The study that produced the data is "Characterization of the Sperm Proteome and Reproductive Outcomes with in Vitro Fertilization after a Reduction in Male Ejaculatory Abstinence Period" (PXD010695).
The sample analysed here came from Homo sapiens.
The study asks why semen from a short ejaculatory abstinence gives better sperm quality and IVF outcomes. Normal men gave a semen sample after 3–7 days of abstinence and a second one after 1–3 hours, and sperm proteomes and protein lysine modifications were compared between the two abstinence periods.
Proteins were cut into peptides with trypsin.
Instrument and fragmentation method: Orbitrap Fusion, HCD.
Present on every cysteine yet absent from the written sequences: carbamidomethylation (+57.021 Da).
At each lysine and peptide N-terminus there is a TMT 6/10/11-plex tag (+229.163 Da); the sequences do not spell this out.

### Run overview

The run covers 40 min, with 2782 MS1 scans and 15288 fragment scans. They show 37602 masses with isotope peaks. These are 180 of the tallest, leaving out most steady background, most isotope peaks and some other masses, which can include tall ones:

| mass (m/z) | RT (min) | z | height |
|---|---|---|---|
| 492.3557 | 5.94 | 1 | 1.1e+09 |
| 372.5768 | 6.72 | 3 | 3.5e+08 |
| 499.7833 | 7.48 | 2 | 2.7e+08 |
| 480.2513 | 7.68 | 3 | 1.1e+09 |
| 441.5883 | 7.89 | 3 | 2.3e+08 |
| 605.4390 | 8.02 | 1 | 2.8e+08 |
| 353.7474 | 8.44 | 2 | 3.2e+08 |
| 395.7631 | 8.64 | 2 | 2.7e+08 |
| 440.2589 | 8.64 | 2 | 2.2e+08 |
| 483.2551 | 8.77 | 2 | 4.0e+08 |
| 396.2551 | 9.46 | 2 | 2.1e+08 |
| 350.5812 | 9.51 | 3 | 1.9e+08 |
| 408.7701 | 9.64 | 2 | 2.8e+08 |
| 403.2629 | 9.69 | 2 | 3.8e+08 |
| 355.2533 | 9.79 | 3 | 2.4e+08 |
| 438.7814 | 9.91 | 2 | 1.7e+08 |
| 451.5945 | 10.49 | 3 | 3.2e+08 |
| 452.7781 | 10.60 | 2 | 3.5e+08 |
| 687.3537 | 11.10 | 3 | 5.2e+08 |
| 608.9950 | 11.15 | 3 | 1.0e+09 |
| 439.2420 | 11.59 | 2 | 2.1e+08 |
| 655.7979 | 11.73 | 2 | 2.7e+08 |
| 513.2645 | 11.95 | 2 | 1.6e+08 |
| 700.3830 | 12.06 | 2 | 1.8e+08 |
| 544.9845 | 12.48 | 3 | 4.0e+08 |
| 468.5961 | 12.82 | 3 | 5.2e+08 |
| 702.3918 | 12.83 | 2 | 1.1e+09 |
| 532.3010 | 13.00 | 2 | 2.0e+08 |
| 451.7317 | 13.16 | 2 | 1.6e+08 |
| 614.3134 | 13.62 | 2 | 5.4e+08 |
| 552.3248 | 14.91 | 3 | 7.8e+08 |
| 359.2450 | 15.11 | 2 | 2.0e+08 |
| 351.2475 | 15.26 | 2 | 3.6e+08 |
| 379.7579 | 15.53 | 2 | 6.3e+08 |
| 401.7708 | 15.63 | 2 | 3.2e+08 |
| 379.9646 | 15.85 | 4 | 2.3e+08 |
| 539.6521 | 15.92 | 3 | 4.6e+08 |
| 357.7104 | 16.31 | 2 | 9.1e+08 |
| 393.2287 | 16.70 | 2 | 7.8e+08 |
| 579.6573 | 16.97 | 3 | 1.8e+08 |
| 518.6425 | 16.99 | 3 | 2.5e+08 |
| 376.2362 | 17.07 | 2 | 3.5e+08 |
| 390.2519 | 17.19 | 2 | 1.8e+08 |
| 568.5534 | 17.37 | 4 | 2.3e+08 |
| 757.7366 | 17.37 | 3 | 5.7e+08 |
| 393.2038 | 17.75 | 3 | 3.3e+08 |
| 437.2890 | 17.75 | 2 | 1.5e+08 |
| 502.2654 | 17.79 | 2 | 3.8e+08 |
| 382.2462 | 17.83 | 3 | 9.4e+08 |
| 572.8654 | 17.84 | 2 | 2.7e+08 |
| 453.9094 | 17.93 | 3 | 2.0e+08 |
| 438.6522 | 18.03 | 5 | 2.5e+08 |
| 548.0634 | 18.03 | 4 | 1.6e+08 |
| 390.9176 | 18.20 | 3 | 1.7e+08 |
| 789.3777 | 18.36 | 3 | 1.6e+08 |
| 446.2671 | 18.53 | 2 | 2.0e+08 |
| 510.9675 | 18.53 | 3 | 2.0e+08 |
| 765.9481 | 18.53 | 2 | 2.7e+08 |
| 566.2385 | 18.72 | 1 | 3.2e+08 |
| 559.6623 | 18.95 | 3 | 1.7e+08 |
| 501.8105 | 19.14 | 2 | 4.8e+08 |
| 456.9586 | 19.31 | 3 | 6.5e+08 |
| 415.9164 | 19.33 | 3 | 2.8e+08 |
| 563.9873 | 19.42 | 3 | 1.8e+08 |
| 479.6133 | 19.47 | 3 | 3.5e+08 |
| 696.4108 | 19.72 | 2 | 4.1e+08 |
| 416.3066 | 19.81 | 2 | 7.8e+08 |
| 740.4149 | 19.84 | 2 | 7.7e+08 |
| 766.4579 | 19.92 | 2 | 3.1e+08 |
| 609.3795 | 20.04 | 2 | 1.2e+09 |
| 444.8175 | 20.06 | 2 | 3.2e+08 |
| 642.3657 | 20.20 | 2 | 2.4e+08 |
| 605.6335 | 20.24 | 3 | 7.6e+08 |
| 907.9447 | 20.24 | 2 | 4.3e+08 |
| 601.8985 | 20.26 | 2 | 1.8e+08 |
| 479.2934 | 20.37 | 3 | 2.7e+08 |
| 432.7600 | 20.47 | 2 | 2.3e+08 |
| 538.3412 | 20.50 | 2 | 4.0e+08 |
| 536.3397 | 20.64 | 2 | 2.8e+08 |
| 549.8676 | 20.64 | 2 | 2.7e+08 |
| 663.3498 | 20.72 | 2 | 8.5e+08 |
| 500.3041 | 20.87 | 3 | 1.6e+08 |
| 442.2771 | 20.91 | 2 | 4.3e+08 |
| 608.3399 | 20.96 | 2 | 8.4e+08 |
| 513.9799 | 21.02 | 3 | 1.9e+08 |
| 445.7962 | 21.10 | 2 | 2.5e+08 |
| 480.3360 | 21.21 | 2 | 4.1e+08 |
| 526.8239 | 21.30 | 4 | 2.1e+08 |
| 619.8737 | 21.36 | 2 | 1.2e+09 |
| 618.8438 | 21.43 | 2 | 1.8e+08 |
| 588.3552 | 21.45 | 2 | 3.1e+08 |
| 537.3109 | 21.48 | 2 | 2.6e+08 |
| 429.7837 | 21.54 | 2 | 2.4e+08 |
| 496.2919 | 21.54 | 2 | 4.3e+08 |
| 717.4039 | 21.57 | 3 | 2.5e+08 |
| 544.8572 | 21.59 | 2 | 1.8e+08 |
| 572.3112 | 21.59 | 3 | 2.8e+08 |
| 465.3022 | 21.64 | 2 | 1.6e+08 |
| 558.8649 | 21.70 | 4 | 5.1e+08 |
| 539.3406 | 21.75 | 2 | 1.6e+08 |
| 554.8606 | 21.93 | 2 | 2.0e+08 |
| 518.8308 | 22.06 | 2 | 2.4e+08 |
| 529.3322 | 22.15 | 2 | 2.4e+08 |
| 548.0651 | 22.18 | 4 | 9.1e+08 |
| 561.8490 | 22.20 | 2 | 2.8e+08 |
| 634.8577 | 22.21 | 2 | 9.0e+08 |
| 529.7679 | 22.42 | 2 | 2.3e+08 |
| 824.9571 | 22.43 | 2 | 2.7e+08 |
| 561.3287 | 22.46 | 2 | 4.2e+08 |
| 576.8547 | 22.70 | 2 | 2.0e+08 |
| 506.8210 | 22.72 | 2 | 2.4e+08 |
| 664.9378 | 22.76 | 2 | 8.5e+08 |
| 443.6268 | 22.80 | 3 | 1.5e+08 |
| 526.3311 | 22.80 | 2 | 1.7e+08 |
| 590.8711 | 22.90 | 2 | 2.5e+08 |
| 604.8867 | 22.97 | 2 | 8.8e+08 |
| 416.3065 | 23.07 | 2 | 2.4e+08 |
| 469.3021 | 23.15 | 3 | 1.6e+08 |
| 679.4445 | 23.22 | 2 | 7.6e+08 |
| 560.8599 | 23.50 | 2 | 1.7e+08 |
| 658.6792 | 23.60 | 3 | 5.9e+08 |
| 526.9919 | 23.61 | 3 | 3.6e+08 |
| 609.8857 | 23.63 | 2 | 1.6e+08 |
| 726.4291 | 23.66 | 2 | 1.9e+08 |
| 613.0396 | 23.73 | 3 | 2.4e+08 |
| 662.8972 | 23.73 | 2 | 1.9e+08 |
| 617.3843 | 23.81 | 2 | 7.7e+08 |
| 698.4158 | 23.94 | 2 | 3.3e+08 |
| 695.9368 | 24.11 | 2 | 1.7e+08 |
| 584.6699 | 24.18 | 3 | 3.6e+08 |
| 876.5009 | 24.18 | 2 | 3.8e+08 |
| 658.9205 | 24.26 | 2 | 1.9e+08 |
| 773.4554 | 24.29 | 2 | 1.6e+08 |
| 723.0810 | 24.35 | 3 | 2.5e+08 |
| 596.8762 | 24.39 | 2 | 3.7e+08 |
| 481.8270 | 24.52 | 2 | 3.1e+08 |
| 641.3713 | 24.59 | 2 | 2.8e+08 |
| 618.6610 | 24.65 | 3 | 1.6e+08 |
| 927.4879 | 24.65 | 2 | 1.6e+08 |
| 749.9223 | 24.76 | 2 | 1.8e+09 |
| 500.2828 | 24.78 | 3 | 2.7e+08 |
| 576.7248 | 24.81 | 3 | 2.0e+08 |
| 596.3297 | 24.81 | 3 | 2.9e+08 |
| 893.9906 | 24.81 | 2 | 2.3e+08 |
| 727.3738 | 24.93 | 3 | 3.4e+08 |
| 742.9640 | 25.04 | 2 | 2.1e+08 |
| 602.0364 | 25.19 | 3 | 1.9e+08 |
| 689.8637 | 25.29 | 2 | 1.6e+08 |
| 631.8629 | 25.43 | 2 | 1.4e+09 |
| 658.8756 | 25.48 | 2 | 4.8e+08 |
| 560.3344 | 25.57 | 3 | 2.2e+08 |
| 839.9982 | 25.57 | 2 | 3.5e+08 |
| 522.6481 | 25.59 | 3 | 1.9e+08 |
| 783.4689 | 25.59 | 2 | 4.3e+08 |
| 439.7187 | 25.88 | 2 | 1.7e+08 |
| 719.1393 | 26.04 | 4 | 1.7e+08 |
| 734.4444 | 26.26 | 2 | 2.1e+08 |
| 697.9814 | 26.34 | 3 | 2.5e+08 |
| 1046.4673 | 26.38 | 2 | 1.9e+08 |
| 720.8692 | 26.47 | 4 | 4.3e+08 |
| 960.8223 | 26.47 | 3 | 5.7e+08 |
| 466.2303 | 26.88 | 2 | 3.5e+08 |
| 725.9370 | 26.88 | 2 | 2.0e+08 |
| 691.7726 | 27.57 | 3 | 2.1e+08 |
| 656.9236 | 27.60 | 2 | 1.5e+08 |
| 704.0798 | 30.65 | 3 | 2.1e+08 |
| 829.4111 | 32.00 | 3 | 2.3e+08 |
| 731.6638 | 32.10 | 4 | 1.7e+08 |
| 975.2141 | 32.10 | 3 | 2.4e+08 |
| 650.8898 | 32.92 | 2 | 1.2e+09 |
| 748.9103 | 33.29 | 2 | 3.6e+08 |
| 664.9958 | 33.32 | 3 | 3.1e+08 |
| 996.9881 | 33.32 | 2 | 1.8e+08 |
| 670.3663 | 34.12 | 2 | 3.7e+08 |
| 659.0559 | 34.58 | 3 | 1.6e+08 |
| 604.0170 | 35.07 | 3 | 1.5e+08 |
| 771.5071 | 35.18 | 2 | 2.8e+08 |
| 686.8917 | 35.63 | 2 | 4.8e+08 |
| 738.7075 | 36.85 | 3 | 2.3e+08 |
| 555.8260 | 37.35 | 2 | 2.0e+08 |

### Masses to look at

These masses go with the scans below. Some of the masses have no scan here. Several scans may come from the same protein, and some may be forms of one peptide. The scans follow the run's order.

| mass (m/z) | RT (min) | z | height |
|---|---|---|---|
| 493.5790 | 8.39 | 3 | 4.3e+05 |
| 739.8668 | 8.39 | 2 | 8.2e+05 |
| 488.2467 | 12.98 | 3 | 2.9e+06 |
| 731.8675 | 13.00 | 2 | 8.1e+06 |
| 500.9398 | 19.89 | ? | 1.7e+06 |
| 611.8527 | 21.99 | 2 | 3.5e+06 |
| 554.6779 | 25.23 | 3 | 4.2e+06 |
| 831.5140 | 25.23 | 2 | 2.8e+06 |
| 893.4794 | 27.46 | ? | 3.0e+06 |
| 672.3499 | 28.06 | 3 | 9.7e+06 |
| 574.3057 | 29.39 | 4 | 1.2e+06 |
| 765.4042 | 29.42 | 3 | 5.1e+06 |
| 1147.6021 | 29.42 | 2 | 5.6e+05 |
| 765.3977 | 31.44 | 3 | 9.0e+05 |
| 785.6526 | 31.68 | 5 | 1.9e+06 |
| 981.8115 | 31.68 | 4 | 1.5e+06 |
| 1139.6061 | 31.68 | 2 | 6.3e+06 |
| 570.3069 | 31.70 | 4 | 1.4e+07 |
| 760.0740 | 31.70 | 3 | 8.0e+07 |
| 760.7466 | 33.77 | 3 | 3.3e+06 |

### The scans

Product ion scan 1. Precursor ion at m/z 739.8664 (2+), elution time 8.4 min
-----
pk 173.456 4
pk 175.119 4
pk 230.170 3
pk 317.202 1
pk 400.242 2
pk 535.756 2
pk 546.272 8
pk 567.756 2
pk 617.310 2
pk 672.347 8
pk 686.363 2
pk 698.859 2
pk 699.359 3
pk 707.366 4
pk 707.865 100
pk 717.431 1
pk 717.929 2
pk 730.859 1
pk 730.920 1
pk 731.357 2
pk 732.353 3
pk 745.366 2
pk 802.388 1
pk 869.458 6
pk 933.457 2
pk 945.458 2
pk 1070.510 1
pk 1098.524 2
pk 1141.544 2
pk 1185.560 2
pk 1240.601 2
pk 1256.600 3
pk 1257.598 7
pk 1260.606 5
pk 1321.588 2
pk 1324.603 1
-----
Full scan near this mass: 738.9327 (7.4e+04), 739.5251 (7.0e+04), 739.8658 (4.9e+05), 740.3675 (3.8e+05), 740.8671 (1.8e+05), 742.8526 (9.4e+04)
Candidates:
1) SGGDAQGM[Oxidation]NAAVR (0.90)
Peak labels: 175.119 y1 | 933.457 y9 | 317.202 b1 | 546.272 b4 | 617.310 b5 | 745.366 b6 | 802.388 b7 | 869.458 y9-64 | 1098.524 y12-64 | 1070.510 b10-64 | 1141.544 b11-64 | 707.865 precursor-64^2 | 730.859 precursor-18^2 | 731.357 precursor-17^2 | 230.170 tag ion

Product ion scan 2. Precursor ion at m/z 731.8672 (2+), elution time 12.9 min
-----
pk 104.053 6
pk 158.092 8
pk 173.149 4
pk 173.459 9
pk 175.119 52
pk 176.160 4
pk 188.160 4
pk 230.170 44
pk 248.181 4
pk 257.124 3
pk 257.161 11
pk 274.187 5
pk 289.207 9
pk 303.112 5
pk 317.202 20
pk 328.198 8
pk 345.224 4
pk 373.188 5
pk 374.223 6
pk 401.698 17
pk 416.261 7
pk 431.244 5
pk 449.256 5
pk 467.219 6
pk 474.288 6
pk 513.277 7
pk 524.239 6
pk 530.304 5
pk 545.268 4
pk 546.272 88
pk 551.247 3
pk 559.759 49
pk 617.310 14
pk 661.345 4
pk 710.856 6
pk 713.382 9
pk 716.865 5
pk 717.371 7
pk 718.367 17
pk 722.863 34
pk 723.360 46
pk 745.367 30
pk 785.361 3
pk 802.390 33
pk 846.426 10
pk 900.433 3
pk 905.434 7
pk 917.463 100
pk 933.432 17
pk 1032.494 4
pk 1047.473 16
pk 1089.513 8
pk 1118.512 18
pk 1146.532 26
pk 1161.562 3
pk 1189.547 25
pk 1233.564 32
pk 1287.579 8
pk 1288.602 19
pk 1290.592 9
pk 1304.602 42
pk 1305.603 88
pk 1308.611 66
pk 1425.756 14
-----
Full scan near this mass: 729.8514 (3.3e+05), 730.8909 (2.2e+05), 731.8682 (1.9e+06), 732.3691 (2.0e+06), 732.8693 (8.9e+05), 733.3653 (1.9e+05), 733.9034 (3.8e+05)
Compared with scan 1, the neutral mass is about 16.00 Da lighter. Recurring here: scan 1's b1, b4, b5, b6, b7 and y1. Moved by the same mass: that scan's y9 to 917.463.
Candidates:
1) SGGDAQGMNAAVR (0.99)
Peak labels: 175.119 y1 | 274.187 y2 | 345.224 y3 | 416.261 y4 | 530.304 y5 | 661.345 y6 | 718.367 y7 | 846.426 y8 | 917.463 y9 | 1032.494 y10 | 1089.513 y11 | 1146.532 y12 | 317.202 b1 | 374.223 b2 | 431.244 b3 | 546.272 b4 | 617.310 b5 | 745.367 b6 | 802.390 b7 | 933.432 b8 | 1047.473 b9 | 1118.512 b10 | 1189.547 b11 | 158.092 y1-17 | 257.161 y2-17 | 328.198 y3-17 | 513.277 y5-17 | 900.433 y9-17 | 785.361 b7-17 | 289.207 a1 | 717.371 a6 | 905.434 a8 | 722.863 precursor-18^2 | 723.360 precursor-17^2 | 257.124 int AQG | 303.112 int GMN | 104.053 imm(M) | 230.170 tag ion

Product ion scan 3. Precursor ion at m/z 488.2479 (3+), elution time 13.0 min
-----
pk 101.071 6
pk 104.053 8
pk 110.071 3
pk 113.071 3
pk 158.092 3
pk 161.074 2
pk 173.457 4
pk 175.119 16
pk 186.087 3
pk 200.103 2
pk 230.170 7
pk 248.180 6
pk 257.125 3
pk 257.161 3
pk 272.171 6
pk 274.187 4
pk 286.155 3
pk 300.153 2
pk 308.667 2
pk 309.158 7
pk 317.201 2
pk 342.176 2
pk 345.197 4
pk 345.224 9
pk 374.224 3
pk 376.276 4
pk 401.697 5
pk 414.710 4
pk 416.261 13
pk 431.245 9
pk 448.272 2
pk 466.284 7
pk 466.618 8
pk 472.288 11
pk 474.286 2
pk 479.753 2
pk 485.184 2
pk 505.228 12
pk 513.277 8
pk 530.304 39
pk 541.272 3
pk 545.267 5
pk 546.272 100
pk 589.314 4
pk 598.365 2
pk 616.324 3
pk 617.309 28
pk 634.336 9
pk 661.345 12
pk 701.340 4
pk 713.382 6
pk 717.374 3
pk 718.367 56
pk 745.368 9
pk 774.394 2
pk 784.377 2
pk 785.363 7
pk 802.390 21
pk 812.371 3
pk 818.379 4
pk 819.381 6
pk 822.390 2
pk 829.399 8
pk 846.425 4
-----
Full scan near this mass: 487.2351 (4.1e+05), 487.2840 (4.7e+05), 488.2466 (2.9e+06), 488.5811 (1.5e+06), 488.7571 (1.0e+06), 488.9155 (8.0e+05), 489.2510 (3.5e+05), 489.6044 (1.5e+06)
The same neutral mass as scan 2, in a different charge state and at about the same time. Shared peaks include that scan's y1, y2, y3, y4, y5, y6, y7 and y8.
Candidates:
1) SGGDAQGMNAAVR (0.99)
Peak labels: 175.119 y1 | 274.187 y2 | 345.224 y3 | 416.261 y4 | 530.304 y5 | 661.345 y6 | 718.367 y7 | 846.425 y8 | 317.201 b1 | 374.224 b2 | 431.245 b3 | 546.272 b4 | 617.309 b5 | 745.368 b6 | 802.390 b7 | 158.092 y1-17 | 257.161 y2-17 | 513.277 y5-17 | 701.340 y7-17 | 829.399 y8-17 | 784.377 b7-18 | 785.363 b7-17 | 589.314 a5 | 717.374 a6 | 774.394 a7 | 186.087 int QG | 200.103 int AQ | 257.125 int AQG | 101.071 imm(Q) | 104.053 imm(M) | 230.170 tag ion

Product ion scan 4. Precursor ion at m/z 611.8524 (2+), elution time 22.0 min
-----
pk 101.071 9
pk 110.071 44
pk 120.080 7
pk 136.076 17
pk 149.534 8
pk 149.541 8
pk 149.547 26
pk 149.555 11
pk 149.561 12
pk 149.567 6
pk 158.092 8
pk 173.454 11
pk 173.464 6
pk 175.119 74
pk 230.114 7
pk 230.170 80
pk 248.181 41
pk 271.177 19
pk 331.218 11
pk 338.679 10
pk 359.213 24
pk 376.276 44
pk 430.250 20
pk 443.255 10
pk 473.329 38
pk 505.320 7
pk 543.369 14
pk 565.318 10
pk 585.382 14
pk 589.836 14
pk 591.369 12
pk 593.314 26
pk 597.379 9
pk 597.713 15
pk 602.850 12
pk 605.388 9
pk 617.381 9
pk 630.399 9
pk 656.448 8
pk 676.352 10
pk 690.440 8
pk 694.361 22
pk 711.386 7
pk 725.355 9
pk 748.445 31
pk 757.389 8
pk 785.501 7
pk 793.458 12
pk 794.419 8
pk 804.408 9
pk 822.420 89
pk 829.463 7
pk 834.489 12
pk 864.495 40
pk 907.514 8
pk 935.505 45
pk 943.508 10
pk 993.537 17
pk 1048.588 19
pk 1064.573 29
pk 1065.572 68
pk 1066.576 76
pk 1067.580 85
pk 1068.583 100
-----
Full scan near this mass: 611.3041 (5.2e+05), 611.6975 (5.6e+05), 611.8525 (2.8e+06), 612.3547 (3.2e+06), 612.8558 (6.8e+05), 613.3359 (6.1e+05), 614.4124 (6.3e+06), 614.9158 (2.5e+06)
Candidates:
1) EAYTQILR (0.99)
Peak labels: 175.119 y1 | 630.399 y5 | 793.458 y6 | 864.495 y7 | 359.213 b1 | 430.250 b2 | 593.314 b3 | 694.361 b4 | 822.420 b5 | 935.505 b6 | 1048.588 b7 | 158.092 y1-17 | 271.177 y2-17 | 676.352 b4-18 | 804.408 b5-18 | 331.218 a1 | 565.318 a3 | 907.514 a6 | 602.850 precursor-18^2 | 101.071 imm(Q) | 136.076 imm(Y) | 230.170 tag ion

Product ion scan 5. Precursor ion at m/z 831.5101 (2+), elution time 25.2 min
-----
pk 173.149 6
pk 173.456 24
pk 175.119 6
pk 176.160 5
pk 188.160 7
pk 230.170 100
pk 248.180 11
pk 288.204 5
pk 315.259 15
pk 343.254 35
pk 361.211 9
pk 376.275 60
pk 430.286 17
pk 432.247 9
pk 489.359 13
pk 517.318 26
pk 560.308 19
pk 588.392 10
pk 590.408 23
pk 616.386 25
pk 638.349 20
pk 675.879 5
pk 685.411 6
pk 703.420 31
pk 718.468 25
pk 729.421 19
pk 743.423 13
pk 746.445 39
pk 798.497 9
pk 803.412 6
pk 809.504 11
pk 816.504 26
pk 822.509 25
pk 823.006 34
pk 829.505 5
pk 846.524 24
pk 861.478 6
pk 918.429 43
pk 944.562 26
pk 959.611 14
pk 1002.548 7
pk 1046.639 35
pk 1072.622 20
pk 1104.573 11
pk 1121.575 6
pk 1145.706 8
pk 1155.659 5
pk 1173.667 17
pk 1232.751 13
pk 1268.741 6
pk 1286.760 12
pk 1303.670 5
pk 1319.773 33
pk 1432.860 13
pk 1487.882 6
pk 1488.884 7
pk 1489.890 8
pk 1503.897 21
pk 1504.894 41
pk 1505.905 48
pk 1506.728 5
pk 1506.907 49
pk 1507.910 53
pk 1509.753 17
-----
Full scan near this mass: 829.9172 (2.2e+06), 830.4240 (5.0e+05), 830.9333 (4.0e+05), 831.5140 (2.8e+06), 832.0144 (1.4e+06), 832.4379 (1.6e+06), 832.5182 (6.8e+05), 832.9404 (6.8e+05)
Candidates:
1) LSSVSLQQTIK (0.99)
Peak labels: 376.275 y1 | 489.359 y2 | 590.408 y3 | 718.468 y4 | 846.524 y5 | 959.611 y6 | 1046.639 y7 | 1145.706 y8 | 1232.751 y9 | 1319.773 y10 | 343.254 b1 | 430.286 b2 | 517.318 b3 | 616.386 b4 | 703.420 b5 | 816.504 b6 | 944.562 b7 | 1072.622 b8 | 1173.667 b9 | 1286.760 b10 | 829.505 y5-17 | 685.411 b5-18 | 798.497 b6-18 | 1155.659 b9-18 | 1268.741 b10-18 | 315.259 a1 | 588.392 a4 | 822.509 precursor-18^2 | 823.006 precursor-17^2 | 230.170 tag ion

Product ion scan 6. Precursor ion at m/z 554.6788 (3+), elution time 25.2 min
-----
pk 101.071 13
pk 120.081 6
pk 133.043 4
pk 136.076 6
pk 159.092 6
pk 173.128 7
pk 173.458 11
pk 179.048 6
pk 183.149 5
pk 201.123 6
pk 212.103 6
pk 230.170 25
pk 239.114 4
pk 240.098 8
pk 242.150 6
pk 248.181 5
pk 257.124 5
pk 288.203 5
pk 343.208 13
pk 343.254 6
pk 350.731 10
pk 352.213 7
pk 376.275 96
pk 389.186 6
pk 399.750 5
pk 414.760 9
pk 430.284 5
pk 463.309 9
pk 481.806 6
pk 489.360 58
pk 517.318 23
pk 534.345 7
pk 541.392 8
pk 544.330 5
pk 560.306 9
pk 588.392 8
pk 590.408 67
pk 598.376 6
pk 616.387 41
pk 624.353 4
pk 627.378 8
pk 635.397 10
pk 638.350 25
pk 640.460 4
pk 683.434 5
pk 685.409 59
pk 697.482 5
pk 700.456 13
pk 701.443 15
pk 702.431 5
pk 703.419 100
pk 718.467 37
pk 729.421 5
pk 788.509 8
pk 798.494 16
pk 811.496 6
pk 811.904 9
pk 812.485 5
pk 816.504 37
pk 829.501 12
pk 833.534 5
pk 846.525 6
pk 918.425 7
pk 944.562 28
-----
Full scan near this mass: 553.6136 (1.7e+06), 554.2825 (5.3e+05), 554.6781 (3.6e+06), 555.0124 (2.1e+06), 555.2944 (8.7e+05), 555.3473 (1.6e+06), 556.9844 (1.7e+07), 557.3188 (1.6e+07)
The same neutral mass as scan 5, in a different charge state and at about the same time. The peaks in common include scan 5's b5, b6, b7, y1, y2, y3, y4 and y5.
Candidates:
1) LSSVSLQQTIK (0.99)
Peak labels: 376.275 y1 | 489.360 y2 | 590.408 y3 | 718.467 y4 | 846.525 y5 | 343.254 b1 | 430.284 b2 | 517.318 b3 | 616.387 b4 | 703.419 b5 | 816.504 b6 | 944.562 b7 | 700.456 y4-18 | 701.443 y4-17 | 350.731 y4-18^2 | 829.501 y5-17 | 414.760 y5-18^2 | 598.376 b4-18 | 685.409 b5-18 | 798.494 b6-18 | 588.392 a4 | 788.509 a6 | 173.128 int SL-28 | 201.123 int SL | 242.150 int LQ | 257.124 int QQ | 101.071 imm(Q) | 230.170 tag ion
Apparently also in the isolation window: VIVVGNPANTNCLTASK, charge 4, m/z 554.82; its peaks: 463.309 y2 | 534.345 y3 | 541.392 b3 | 635.397 y4 | 640.460 b4 | 697.482 b5

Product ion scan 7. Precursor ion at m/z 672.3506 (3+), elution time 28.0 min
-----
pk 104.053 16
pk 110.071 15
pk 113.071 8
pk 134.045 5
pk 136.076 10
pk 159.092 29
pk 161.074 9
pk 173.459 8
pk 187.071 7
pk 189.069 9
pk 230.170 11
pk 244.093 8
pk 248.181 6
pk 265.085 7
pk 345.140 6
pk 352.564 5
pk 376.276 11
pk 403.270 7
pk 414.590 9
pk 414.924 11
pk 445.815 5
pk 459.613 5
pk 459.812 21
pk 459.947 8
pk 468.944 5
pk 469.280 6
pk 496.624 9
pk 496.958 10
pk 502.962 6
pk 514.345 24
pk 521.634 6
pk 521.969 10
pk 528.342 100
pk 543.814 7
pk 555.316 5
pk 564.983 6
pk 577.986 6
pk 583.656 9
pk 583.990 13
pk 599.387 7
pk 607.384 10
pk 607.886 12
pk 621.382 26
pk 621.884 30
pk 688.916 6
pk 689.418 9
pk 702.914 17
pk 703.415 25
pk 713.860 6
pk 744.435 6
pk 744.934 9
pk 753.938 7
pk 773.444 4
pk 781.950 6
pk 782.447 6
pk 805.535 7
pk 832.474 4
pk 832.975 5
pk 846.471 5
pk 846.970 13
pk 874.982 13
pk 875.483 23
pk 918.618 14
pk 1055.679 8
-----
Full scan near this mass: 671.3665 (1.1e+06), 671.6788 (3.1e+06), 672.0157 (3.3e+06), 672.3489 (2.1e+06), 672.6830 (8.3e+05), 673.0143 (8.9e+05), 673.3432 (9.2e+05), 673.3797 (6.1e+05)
Candidates: unknown

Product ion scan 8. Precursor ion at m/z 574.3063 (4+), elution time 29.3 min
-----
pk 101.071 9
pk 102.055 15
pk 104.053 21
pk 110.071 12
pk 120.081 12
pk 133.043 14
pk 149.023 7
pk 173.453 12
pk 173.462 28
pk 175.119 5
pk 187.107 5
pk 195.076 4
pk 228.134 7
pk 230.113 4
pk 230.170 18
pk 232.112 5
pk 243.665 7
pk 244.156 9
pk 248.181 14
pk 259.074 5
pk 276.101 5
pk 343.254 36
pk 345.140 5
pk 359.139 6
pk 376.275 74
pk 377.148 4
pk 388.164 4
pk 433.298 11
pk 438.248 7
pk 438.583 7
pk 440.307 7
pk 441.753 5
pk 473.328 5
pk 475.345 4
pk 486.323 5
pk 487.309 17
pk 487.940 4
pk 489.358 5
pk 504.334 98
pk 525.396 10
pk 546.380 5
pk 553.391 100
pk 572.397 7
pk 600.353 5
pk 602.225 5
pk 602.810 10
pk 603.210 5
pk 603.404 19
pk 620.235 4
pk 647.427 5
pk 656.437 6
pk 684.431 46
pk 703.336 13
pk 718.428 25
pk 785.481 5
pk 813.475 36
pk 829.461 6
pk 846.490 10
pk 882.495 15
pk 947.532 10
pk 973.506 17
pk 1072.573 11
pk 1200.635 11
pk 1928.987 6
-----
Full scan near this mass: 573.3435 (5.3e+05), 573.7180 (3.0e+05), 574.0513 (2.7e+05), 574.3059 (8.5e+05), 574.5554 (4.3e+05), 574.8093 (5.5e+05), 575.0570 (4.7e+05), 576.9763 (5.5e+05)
Candidates:
1) LPLMECVQM[Oxidation]TQDVQK (0.99)
Peak labels: 376.275 y1 | 504.334 y2 | 603.404 y3 | 718.428 y4 | 846.490 y5 | 947.532 y6 | 343.254 b1 | 440.307 b2 | 553.391 b3 | 684.431 b4 | 813.475 b5 | 973.506 b6 | 1072.573 b7 | 1200.635 b8 | 486.323 y2-18 | 487.309 y2-17 | 244.156 y2-17^2 | 829.461 y5-17 | 602.810 y8-18^2 | 525.396 a3 | 656.437 a4 | 785.481 a5 | 228.134 int VQ | 230.113 int TQ | 276.101 int QM[Oxidation] | 345.140 int TQD | 359.139 int QM[Oxidation]T-18 | 377.148 int QM[Oxidation]T | 388.164 int CVQ | 101.071 imm(Q) | 102.055 imm(E) | 104.053 imm(M) | 133.043 imm(C(cam)) | 230.170 tag ion

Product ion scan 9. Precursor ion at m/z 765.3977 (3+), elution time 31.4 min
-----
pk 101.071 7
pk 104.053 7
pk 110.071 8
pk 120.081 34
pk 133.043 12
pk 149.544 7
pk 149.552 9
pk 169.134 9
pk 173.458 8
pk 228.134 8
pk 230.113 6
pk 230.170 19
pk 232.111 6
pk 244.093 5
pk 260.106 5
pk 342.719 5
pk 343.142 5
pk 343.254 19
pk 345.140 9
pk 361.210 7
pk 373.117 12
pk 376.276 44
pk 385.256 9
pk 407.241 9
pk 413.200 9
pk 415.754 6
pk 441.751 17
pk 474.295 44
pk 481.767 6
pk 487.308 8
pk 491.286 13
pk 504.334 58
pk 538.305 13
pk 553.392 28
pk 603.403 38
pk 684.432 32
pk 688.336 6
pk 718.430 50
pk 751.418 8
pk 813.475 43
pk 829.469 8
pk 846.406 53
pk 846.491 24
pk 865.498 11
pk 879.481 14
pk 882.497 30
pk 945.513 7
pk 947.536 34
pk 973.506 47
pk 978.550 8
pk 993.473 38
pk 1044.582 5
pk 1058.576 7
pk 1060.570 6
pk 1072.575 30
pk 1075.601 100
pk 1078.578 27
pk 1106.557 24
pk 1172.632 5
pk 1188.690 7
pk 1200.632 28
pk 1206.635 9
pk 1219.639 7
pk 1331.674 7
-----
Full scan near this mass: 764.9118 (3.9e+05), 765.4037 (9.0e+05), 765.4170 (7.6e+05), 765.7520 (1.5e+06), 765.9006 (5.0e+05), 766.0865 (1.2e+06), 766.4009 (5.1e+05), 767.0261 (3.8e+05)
The same neutral mass as scan 8, at another charge, but 2 min later. The peaks in common include scan 8's b7, b8, y1, y2, y3, y4, y5 and y6.
Candidates:
1) LPLMECVQM[Oxidation]TQDVQK (0.90)
Peak labels: 376.276 y1 | 504.334 y2 | 603.403 y3 | 718.430 y4 | 846.491 y5 | 947.536 y6 | 343.254 b1 | 553.392 b3 | 684.432 b4 | 813.475 b5 | 973.506 b6 | 1072.575 b7 | 1200.632 b8 | 487.308 y2-17 | 829.469 y5-17 | 945.513 a6 | 1044.582 a7 | 1172.632 a8 | 228.134 int VQ | 230.113 int TQ | 232.111 int CV-28 | 244.093 int QD | 260.106 int CV | 345.140 int TQD | 101.071 imm(Q) | 104.053 imm(M) | 133.043 imm(C(cam)) | 230.170 tag ion

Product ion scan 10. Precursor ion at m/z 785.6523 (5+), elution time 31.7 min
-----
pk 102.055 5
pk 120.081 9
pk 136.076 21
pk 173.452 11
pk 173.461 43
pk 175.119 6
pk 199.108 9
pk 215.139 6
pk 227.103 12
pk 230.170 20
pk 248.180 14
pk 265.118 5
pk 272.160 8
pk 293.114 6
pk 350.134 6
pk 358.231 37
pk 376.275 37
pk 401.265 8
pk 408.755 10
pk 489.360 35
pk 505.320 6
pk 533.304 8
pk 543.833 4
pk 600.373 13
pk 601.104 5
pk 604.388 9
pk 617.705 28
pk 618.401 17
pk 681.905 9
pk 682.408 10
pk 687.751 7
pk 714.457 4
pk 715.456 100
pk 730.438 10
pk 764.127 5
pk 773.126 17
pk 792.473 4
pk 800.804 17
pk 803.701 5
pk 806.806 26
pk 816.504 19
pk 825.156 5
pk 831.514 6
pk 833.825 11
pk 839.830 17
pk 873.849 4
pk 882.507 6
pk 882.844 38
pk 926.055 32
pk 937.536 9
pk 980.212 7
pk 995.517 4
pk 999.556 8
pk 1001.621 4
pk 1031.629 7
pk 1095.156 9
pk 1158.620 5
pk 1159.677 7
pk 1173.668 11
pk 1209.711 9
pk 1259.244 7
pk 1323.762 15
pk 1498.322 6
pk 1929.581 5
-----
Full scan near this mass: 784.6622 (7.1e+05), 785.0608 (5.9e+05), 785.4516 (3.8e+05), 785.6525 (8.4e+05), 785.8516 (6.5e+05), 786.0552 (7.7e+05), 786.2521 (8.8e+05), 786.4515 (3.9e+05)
Candidates:
1) VKDVGELYMKPLQQTVEYEGITPELK (0.99)
Peak labels: 376.275 y1 | 489.360 y2 | 618.401 y3 | 715.456 y4 | 358.231 y4^2 | 816.504 y5 | 408.755 y5^2 | 401.265 b3^2 | 543.833 b6^2 | 600.373 b7^2 | 681.905 b8^2 | 926.055 b10^2 | 617.705 b10^3 | 687.751 b12^3 | 1095.156 b13^2 | 730.438 b13^3 | 773.126 b14^3 | 1209.711 b15^2 | 806.806 b15^3 | 1259.244 b16^2 | 839.830 b16^3 | 1323.762 b17^2 | 882.844 b17^3 | 980.212 b19^3 | 1498.322 b20^2 | 199.108 int TP | 215.139 int IT | 227.103 int PE | 265.118 int EY-28 | 272.160 int GIT | 293.114 int EY | 350.134 int YEG | 102.055 imm(E) | 136.076 imm(Y) | 230.170 tag ion | 682.408 b8^2+i

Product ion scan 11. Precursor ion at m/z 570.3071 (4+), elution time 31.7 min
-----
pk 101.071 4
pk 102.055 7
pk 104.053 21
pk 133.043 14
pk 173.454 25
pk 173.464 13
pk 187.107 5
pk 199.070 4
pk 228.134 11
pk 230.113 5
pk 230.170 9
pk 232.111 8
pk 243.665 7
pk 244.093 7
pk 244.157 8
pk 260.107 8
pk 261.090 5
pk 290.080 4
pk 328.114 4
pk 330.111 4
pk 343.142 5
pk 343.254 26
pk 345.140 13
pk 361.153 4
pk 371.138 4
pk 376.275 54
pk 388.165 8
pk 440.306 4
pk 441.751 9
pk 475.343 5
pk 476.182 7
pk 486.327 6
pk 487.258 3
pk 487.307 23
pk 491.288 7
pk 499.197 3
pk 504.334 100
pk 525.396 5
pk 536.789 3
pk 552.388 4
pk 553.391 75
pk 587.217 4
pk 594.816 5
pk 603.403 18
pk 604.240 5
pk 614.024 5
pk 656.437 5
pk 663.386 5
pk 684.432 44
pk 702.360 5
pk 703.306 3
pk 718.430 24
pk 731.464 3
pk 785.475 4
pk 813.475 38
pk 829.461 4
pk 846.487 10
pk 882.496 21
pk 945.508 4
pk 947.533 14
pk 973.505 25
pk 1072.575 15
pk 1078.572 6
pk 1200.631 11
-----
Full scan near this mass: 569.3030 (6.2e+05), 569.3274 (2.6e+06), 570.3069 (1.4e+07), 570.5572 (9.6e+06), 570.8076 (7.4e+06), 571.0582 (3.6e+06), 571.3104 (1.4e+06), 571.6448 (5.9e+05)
Against scan 9, the neutral mass is about 15.97 Da lighter. Shared peaks include that scan's b7, b8, y1, y2, y3, y4, y5 and y6.
Candidates:
1) LPLMECVQMTQDVQK (0.99)
Peak labels: 376.275 y1 | 504.334 y2 | 603.403 y3 | 718.430 y4 | 846.487 y5 | 947.533 y6 | 1078.572 y7 | 343.254 b1 | 440.306 b2 | 553.391 b3 | 684.432 b4 | 813.475 b5 | 973.505 b6 | 1072.575 b7 | 1200.631 b8 | 486.327 y2-18 | 487.307 y2-17 | 244.157 y2-17^2 | 829.461 y5-17 | 594.816 y8-18^2 | 525.396 a3 | 656.437 a4 | 785.475 a5 | 945.508 a6 | 228.134 int VQ | 230.113 int TQ | 232.111 int CV-28 | 244.093 int QD | 260.107 int CV | 261.090 int ME | 290.080 int EC | 343.142 int QMT-18 | 345.140 int TQD | 361.153 int QMT | 388.165 int CVQ | 476.182 int MTQD | 101.071 imm(Q) | 102.055 imm(E) | 104.053 imm(M) | 133.043 imm(C(cam)) | 230.170 tag ion

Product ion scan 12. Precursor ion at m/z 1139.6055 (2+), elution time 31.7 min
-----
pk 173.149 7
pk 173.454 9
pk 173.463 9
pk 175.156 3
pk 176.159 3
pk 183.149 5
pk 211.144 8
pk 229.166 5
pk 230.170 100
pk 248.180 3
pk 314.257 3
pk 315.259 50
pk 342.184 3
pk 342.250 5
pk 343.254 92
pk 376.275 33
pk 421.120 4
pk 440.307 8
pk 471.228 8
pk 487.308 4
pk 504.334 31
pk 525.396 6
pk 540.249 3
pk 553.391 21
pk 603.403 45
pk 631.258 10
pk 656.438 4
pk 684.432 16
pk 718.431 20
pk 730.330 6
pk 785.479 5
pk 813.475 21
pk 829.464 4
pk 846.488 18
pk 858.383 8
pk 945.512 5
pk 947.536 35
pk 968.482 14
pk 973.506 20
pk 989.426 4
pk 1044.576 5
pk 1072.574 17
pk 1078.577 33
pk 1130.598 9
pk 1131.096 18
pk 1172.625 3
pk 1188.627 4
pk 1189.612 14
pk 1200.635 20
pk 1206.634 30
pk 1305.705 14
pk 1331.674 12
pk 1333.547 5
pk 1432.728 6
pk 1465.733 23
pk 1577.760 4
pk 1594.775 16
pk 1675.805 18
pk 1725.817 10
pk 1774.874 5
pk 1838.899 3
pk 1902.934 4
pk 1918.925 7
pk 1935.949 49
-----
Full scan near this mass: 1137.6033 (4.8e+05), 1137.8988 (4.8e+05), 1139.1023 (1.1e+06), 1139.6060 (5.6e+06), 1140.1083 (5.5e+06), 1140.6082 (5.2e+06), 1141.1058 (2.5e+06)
The same neutral mass as scan 11, at another charge and at about the same time. The peaks in common include that scan's b8, y1, y2, y3, y4, y5, y6 and y7.
Candidates:
1) LPLMECVQMTQDVQK (0.99)
Peak labels: 376.275 y1 | 504.334 y2 | 603.403 y3 | 718.431 y4 | 846.488 y5 | 947.536 y6 | 1078.577 y7 | 1206.634 y8 | 1305.705 y9 | 1465.733 y10 | 1594.775 y11 | 1725.817 y12 | 1838.899 y13 | 1935.949 y14 | 968.482 y14^2 | 343.254 b1 | 440.307 b2 | 553.391 b3 | 684.432 b4 | 813.475 b5 | 973.506 b6 | 1072.574 b7 | 1200.635 b8 | 1331.674 b9 | 1432.728 b10 | 1675.805 b12 | 1774.874 b13 | 1902.934 b14 | 487.308 y2-17 | 829.464 y5-17 | 1188.627 y8-18 | 1189.612 y8-17 | 1577.760 y11-17 | 1918.925 y14-17 | 315.259 a1 | 525.396 a3 | 656.438 a4 | 785.479 a5 | 945.512 a6 | 1044.576 a7 | 1130.598 precursor-18^2 | 1131.096 precursor-17^2 | 183.149 int PL-28 | 211.144 int PL | 342.184 int PLM | 421.120 int MEC | 471.228 int PLME | 631.258 int PLMEC | 730.330 int PLMECV | 230.170 tag ion

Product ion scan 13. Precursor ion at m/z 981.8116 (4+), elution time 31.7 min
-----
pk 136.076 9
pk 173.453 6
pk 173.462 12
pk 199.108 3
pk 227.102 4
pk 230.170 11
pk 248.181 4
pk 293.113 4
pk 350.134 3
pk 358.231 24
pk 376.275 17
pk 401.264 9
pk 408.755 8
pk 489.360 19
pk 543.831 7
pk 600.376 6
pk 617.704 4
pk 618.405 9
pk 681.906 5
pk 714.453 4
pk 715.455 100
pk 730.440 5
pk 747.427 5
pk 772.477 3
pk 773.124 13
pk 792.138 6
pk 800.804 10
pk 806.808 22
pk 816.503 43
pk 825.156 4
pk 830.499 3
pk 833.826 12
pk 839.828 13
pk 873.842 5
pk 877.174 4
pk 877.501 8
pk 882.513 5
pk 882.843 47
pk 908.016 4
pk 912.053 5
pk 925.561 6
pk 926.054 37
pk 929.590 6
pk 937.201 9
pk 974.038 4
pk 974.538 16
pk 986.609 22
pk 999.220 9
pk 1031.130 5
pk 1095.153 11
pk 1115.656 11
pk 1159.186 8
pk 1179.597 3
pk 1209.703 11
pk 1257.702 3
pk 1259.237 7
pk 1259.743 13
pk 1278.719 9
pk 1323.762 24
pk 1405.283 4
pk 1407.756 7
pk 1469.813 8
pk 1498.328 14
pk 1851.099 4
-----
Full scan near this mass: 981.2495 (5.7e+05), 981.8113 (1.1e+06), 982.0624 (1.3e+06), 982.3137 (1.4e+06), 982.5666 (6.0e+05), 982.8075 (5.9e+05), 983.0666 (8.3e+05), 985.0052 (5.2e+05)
The same neutral mass as scan 10, in a different charge state and at about the same time. Recurring here: that scan's b20^2, y1, y2, y3, y4, y4^2, y5 and y5^2.
Candidates:
1) VKDVGELYMKPLQQTVEYEGITPELK (0.99)
Peak labels: 376.275 y1 | 489.360 y2 | 618.405 y3 | 715.455 y4 | 358.231 y4^2 | 816.503 y5 | 408.755 y5^2 | 929.590 y6 | 986.609 y7 | 1115.656 y8 | 1278.719 y9 | 1407.756 y10 | 401.264 b3^2 | 543.831 b6^2 | 600.376 b7^2 | 681.906 b8^2 | 747.427 b9^2 | 1851.099 b10 | 926.054 b10^2 | 617.704 b10^3 | 1031.130 b12^2 | 1095.153 b13^2 | 730.440 b13^3 | 1159.186 b14^2 | 773.124 b14^3 | 1209.703 b15^2 | 806.808 b15^3 | 1259.237 b16^2 | 839.828 b16^3 | 1323.762 b17^2 | 882.843 b17^3 | 1405.283 b18^2 | 937.201 b18^3 | 1469.813 b19^2 | 1498.328 b20^2 | 999.220 b20^3 | 199.108 int TP | 227.102 int PE | 293.113 int EY | 350.134 int YEG | 136.076 imm(Y) | 230.170 tag ion | 1259.743 b16^2+i

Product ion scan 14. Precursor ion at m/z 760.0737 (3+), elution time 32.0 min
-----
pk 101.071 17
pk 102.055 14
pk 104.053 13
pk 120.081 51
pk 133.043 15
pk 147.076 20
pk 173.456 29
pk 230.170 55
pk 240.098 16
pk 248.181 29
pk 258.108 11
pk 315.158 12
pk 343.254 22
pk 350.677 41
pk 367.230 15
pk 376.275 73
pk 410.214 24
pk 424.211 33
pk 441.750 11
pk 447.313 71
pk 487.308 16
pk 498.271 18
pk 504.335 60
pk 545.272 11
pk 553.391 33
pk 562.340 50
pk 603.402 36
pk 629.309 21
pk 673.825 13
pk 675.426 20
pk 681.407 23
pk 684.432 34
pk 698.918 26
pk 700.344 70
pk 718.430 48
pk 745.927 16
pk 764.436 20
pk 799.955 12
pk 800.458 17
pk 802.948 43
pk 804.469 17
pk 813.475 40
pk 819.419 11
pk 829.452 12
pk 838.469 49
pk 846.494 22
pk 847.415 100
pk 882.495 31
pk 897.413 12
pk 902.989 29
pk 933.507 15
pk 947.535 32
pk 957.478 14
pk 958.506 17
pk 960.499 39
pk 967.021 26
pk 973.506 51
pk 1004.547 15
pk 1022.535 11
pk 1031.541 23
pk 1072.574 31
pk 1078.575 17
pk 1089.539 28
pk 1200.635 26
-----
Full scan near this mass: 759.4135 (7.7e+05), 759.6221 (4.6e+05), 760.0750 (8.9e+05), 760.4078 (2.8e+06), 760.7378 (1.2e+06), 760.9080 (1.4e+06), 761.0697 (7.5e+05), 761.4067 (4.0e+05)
The same neutral mass as scan 11, in a different charge state and at about the same time. Recurring here: scan 11's b8, y1, y2, y3, y4, y5, y6 and y7.
Candidates:
1) LPLMECVQMTQDVQK (0.99)
Peak labels: 376.275 y1 | 504.335 y2 | 603.402 y3 | 718.430 y4 | 846.494 y5 | 947.535 y6 | 1078.575 y7 | 343.254 b1 | 553.391 b3 | 684.432 b4 | 813.475 b5 | 973.506 b6 | 1072.574 b7 | 1200.635 b8 | 487.308 y2-17 | 101.071 imm(Q) | 102.055 imm(E) | 104.053 imm(M) | 133.043 imm(C(cam)) | 230.170 tag ion

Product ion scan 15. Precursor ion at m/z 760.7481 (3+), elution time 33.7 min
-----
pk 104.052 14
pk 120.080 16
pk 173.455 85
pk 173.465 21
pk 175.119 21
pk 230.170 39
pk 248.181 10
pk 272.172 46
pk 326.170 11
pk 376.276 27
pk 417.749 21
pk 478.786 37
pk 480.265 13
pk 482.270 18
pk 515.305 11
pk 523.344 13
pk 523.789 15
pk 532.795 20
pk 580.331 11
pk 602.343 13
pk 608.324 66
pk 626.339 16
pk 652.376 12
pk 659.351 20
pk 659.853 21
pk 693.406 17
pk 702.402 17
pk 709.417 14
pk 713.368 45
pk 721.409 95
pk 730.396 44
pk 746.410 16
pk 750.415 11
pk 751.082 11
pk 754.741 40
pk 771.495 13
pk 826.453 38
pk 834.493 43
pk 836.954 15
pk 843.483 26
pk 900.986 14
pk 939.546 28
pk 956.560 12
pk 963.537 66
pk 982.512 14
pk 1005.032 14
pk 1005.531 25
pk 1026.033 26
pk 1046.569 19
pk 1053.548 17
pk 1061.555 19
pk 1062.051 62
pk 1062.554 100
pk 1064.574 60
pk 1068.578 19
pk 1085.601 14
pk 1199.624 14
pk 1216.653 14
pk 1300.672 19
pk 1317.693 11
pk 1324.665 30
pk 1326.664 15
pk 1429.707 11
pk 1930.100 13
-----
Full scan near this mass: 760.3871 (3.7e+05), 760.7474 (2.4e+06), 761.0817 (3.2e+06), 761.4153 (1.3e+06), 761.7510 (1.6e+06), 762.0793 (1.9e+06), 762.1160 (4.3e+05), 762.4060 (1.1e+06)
Candidates:
1) SYQILETMELLSQSRPR (0.99)
Peak labels: 175.119 y1 | 272.172 y2 | 515.305 y4 | 730.396 y6 | 843.483 y7 | 956.560 y8 | 478.786 y8^2 | 1085.601 y9 | 1216.653 y10 | 1317.693 y11 | 659.351 y11^2 | 836.954 y14^2 | 900.986 y15^2 | 982.512 y16^2 | 480.265 b2 | 608.324 b3 | 721.409 b4 | 834.493 b5 | 963.537 b6 | 1064.574 b7 | 1324.665 b9 | 1005.032 b15^2 | 626.339 y5-17 | 713.368 y6-17 | 826.453 y7-17 | 1068.578 y9-17 | 1199.624 y10-17 | 1300.672 y11-17 | 1429.707 y12-17 | 1046.569 b7-18 | 580.331 a3 | 754.741 precursor-18^3 | 104.052 imm(M) | 230.170 tag ion | 659.853 y11^2+i | 1005.531 b15^2+i

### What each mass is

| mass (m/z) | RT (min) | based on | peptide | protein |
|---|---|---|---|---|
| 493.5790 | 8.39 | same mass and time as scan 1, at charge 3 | SGGDAQGM[Oxidation]NAAVR | PFKP (or a close relative) |
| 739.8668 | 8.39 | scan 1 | SGGDAQGM[Oxidation]NAAVR | PFKP (or a close relative) |
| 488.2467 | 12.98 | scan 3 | SGGDAQGMNAAVR | PFKP (or a close relative) |
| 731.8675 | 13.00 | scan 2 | SGGDAQGMNAAVR | PFKP (or a close relative) |
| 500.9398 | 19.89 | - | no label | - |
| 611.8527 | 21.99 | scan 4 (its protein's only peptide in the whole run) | EAYTQILR | DYNLT2 (rests on one peptide) |
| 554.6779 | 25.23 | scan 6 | LSSVSLQQTIK | SPATA31H1 |
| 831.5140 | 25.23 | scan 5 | LSSVSLQQTIK | SPATA31H1 |
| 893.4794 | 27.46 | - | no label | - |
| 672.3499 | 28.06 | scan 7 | no label | - |
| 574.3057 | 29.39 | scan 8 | LPLMECVQM[Oxidation]TQDVQK | PFKP |
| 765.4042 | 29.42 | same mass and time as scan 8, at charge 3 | LPLMECVQM[Oxidation]TQDVQK | PFKP |
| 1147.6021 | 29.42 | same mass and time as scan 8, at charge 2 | LPLMECVQM[Oxidation]TQDVQK | PFKP |
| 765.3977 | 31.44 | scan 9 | LPLMECVQM[Oxidation]TQDVQK | PFKP |
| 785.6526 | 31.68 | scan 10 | VKDVGELYMKPLQQTVEYEGITPELK | SPATA31H1 |
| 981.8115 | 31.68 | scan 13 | VKDVGELYMKPLQQTVEYEGITPELK | SPATA31H1 |
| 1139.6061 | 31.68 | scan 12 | LPLMECVQMTQDVQK | PFKP |
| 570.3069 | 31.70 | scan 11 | LPLMECVQMTQDVQK | PFKP |
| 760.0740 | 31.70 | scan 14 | LPLMECVQMTQDVQK | PFKP |
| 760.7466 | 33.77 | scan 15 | SYQILETMELLSQSRPR | SPATA31H1 |

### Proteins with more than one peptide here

- Scans 1, 2, 3, 8, 9, 11, 12 and 14: 2 peptides of ATP-dependent 6-phosphofructokinase, platelet type (PFKP, Q01813). These scans cover residues 32-44 and 355-369 of its 784 residues. 1 of the peptides could also come from a close relative.
- Scans 5, 6, 10, 13 and 15: 3 peptides of Spermatogenesis-associated protein 31H1 (SPATA31H1, Q68DN1). These scans cover residues 79-89 and 228-270 of its 1984 residues.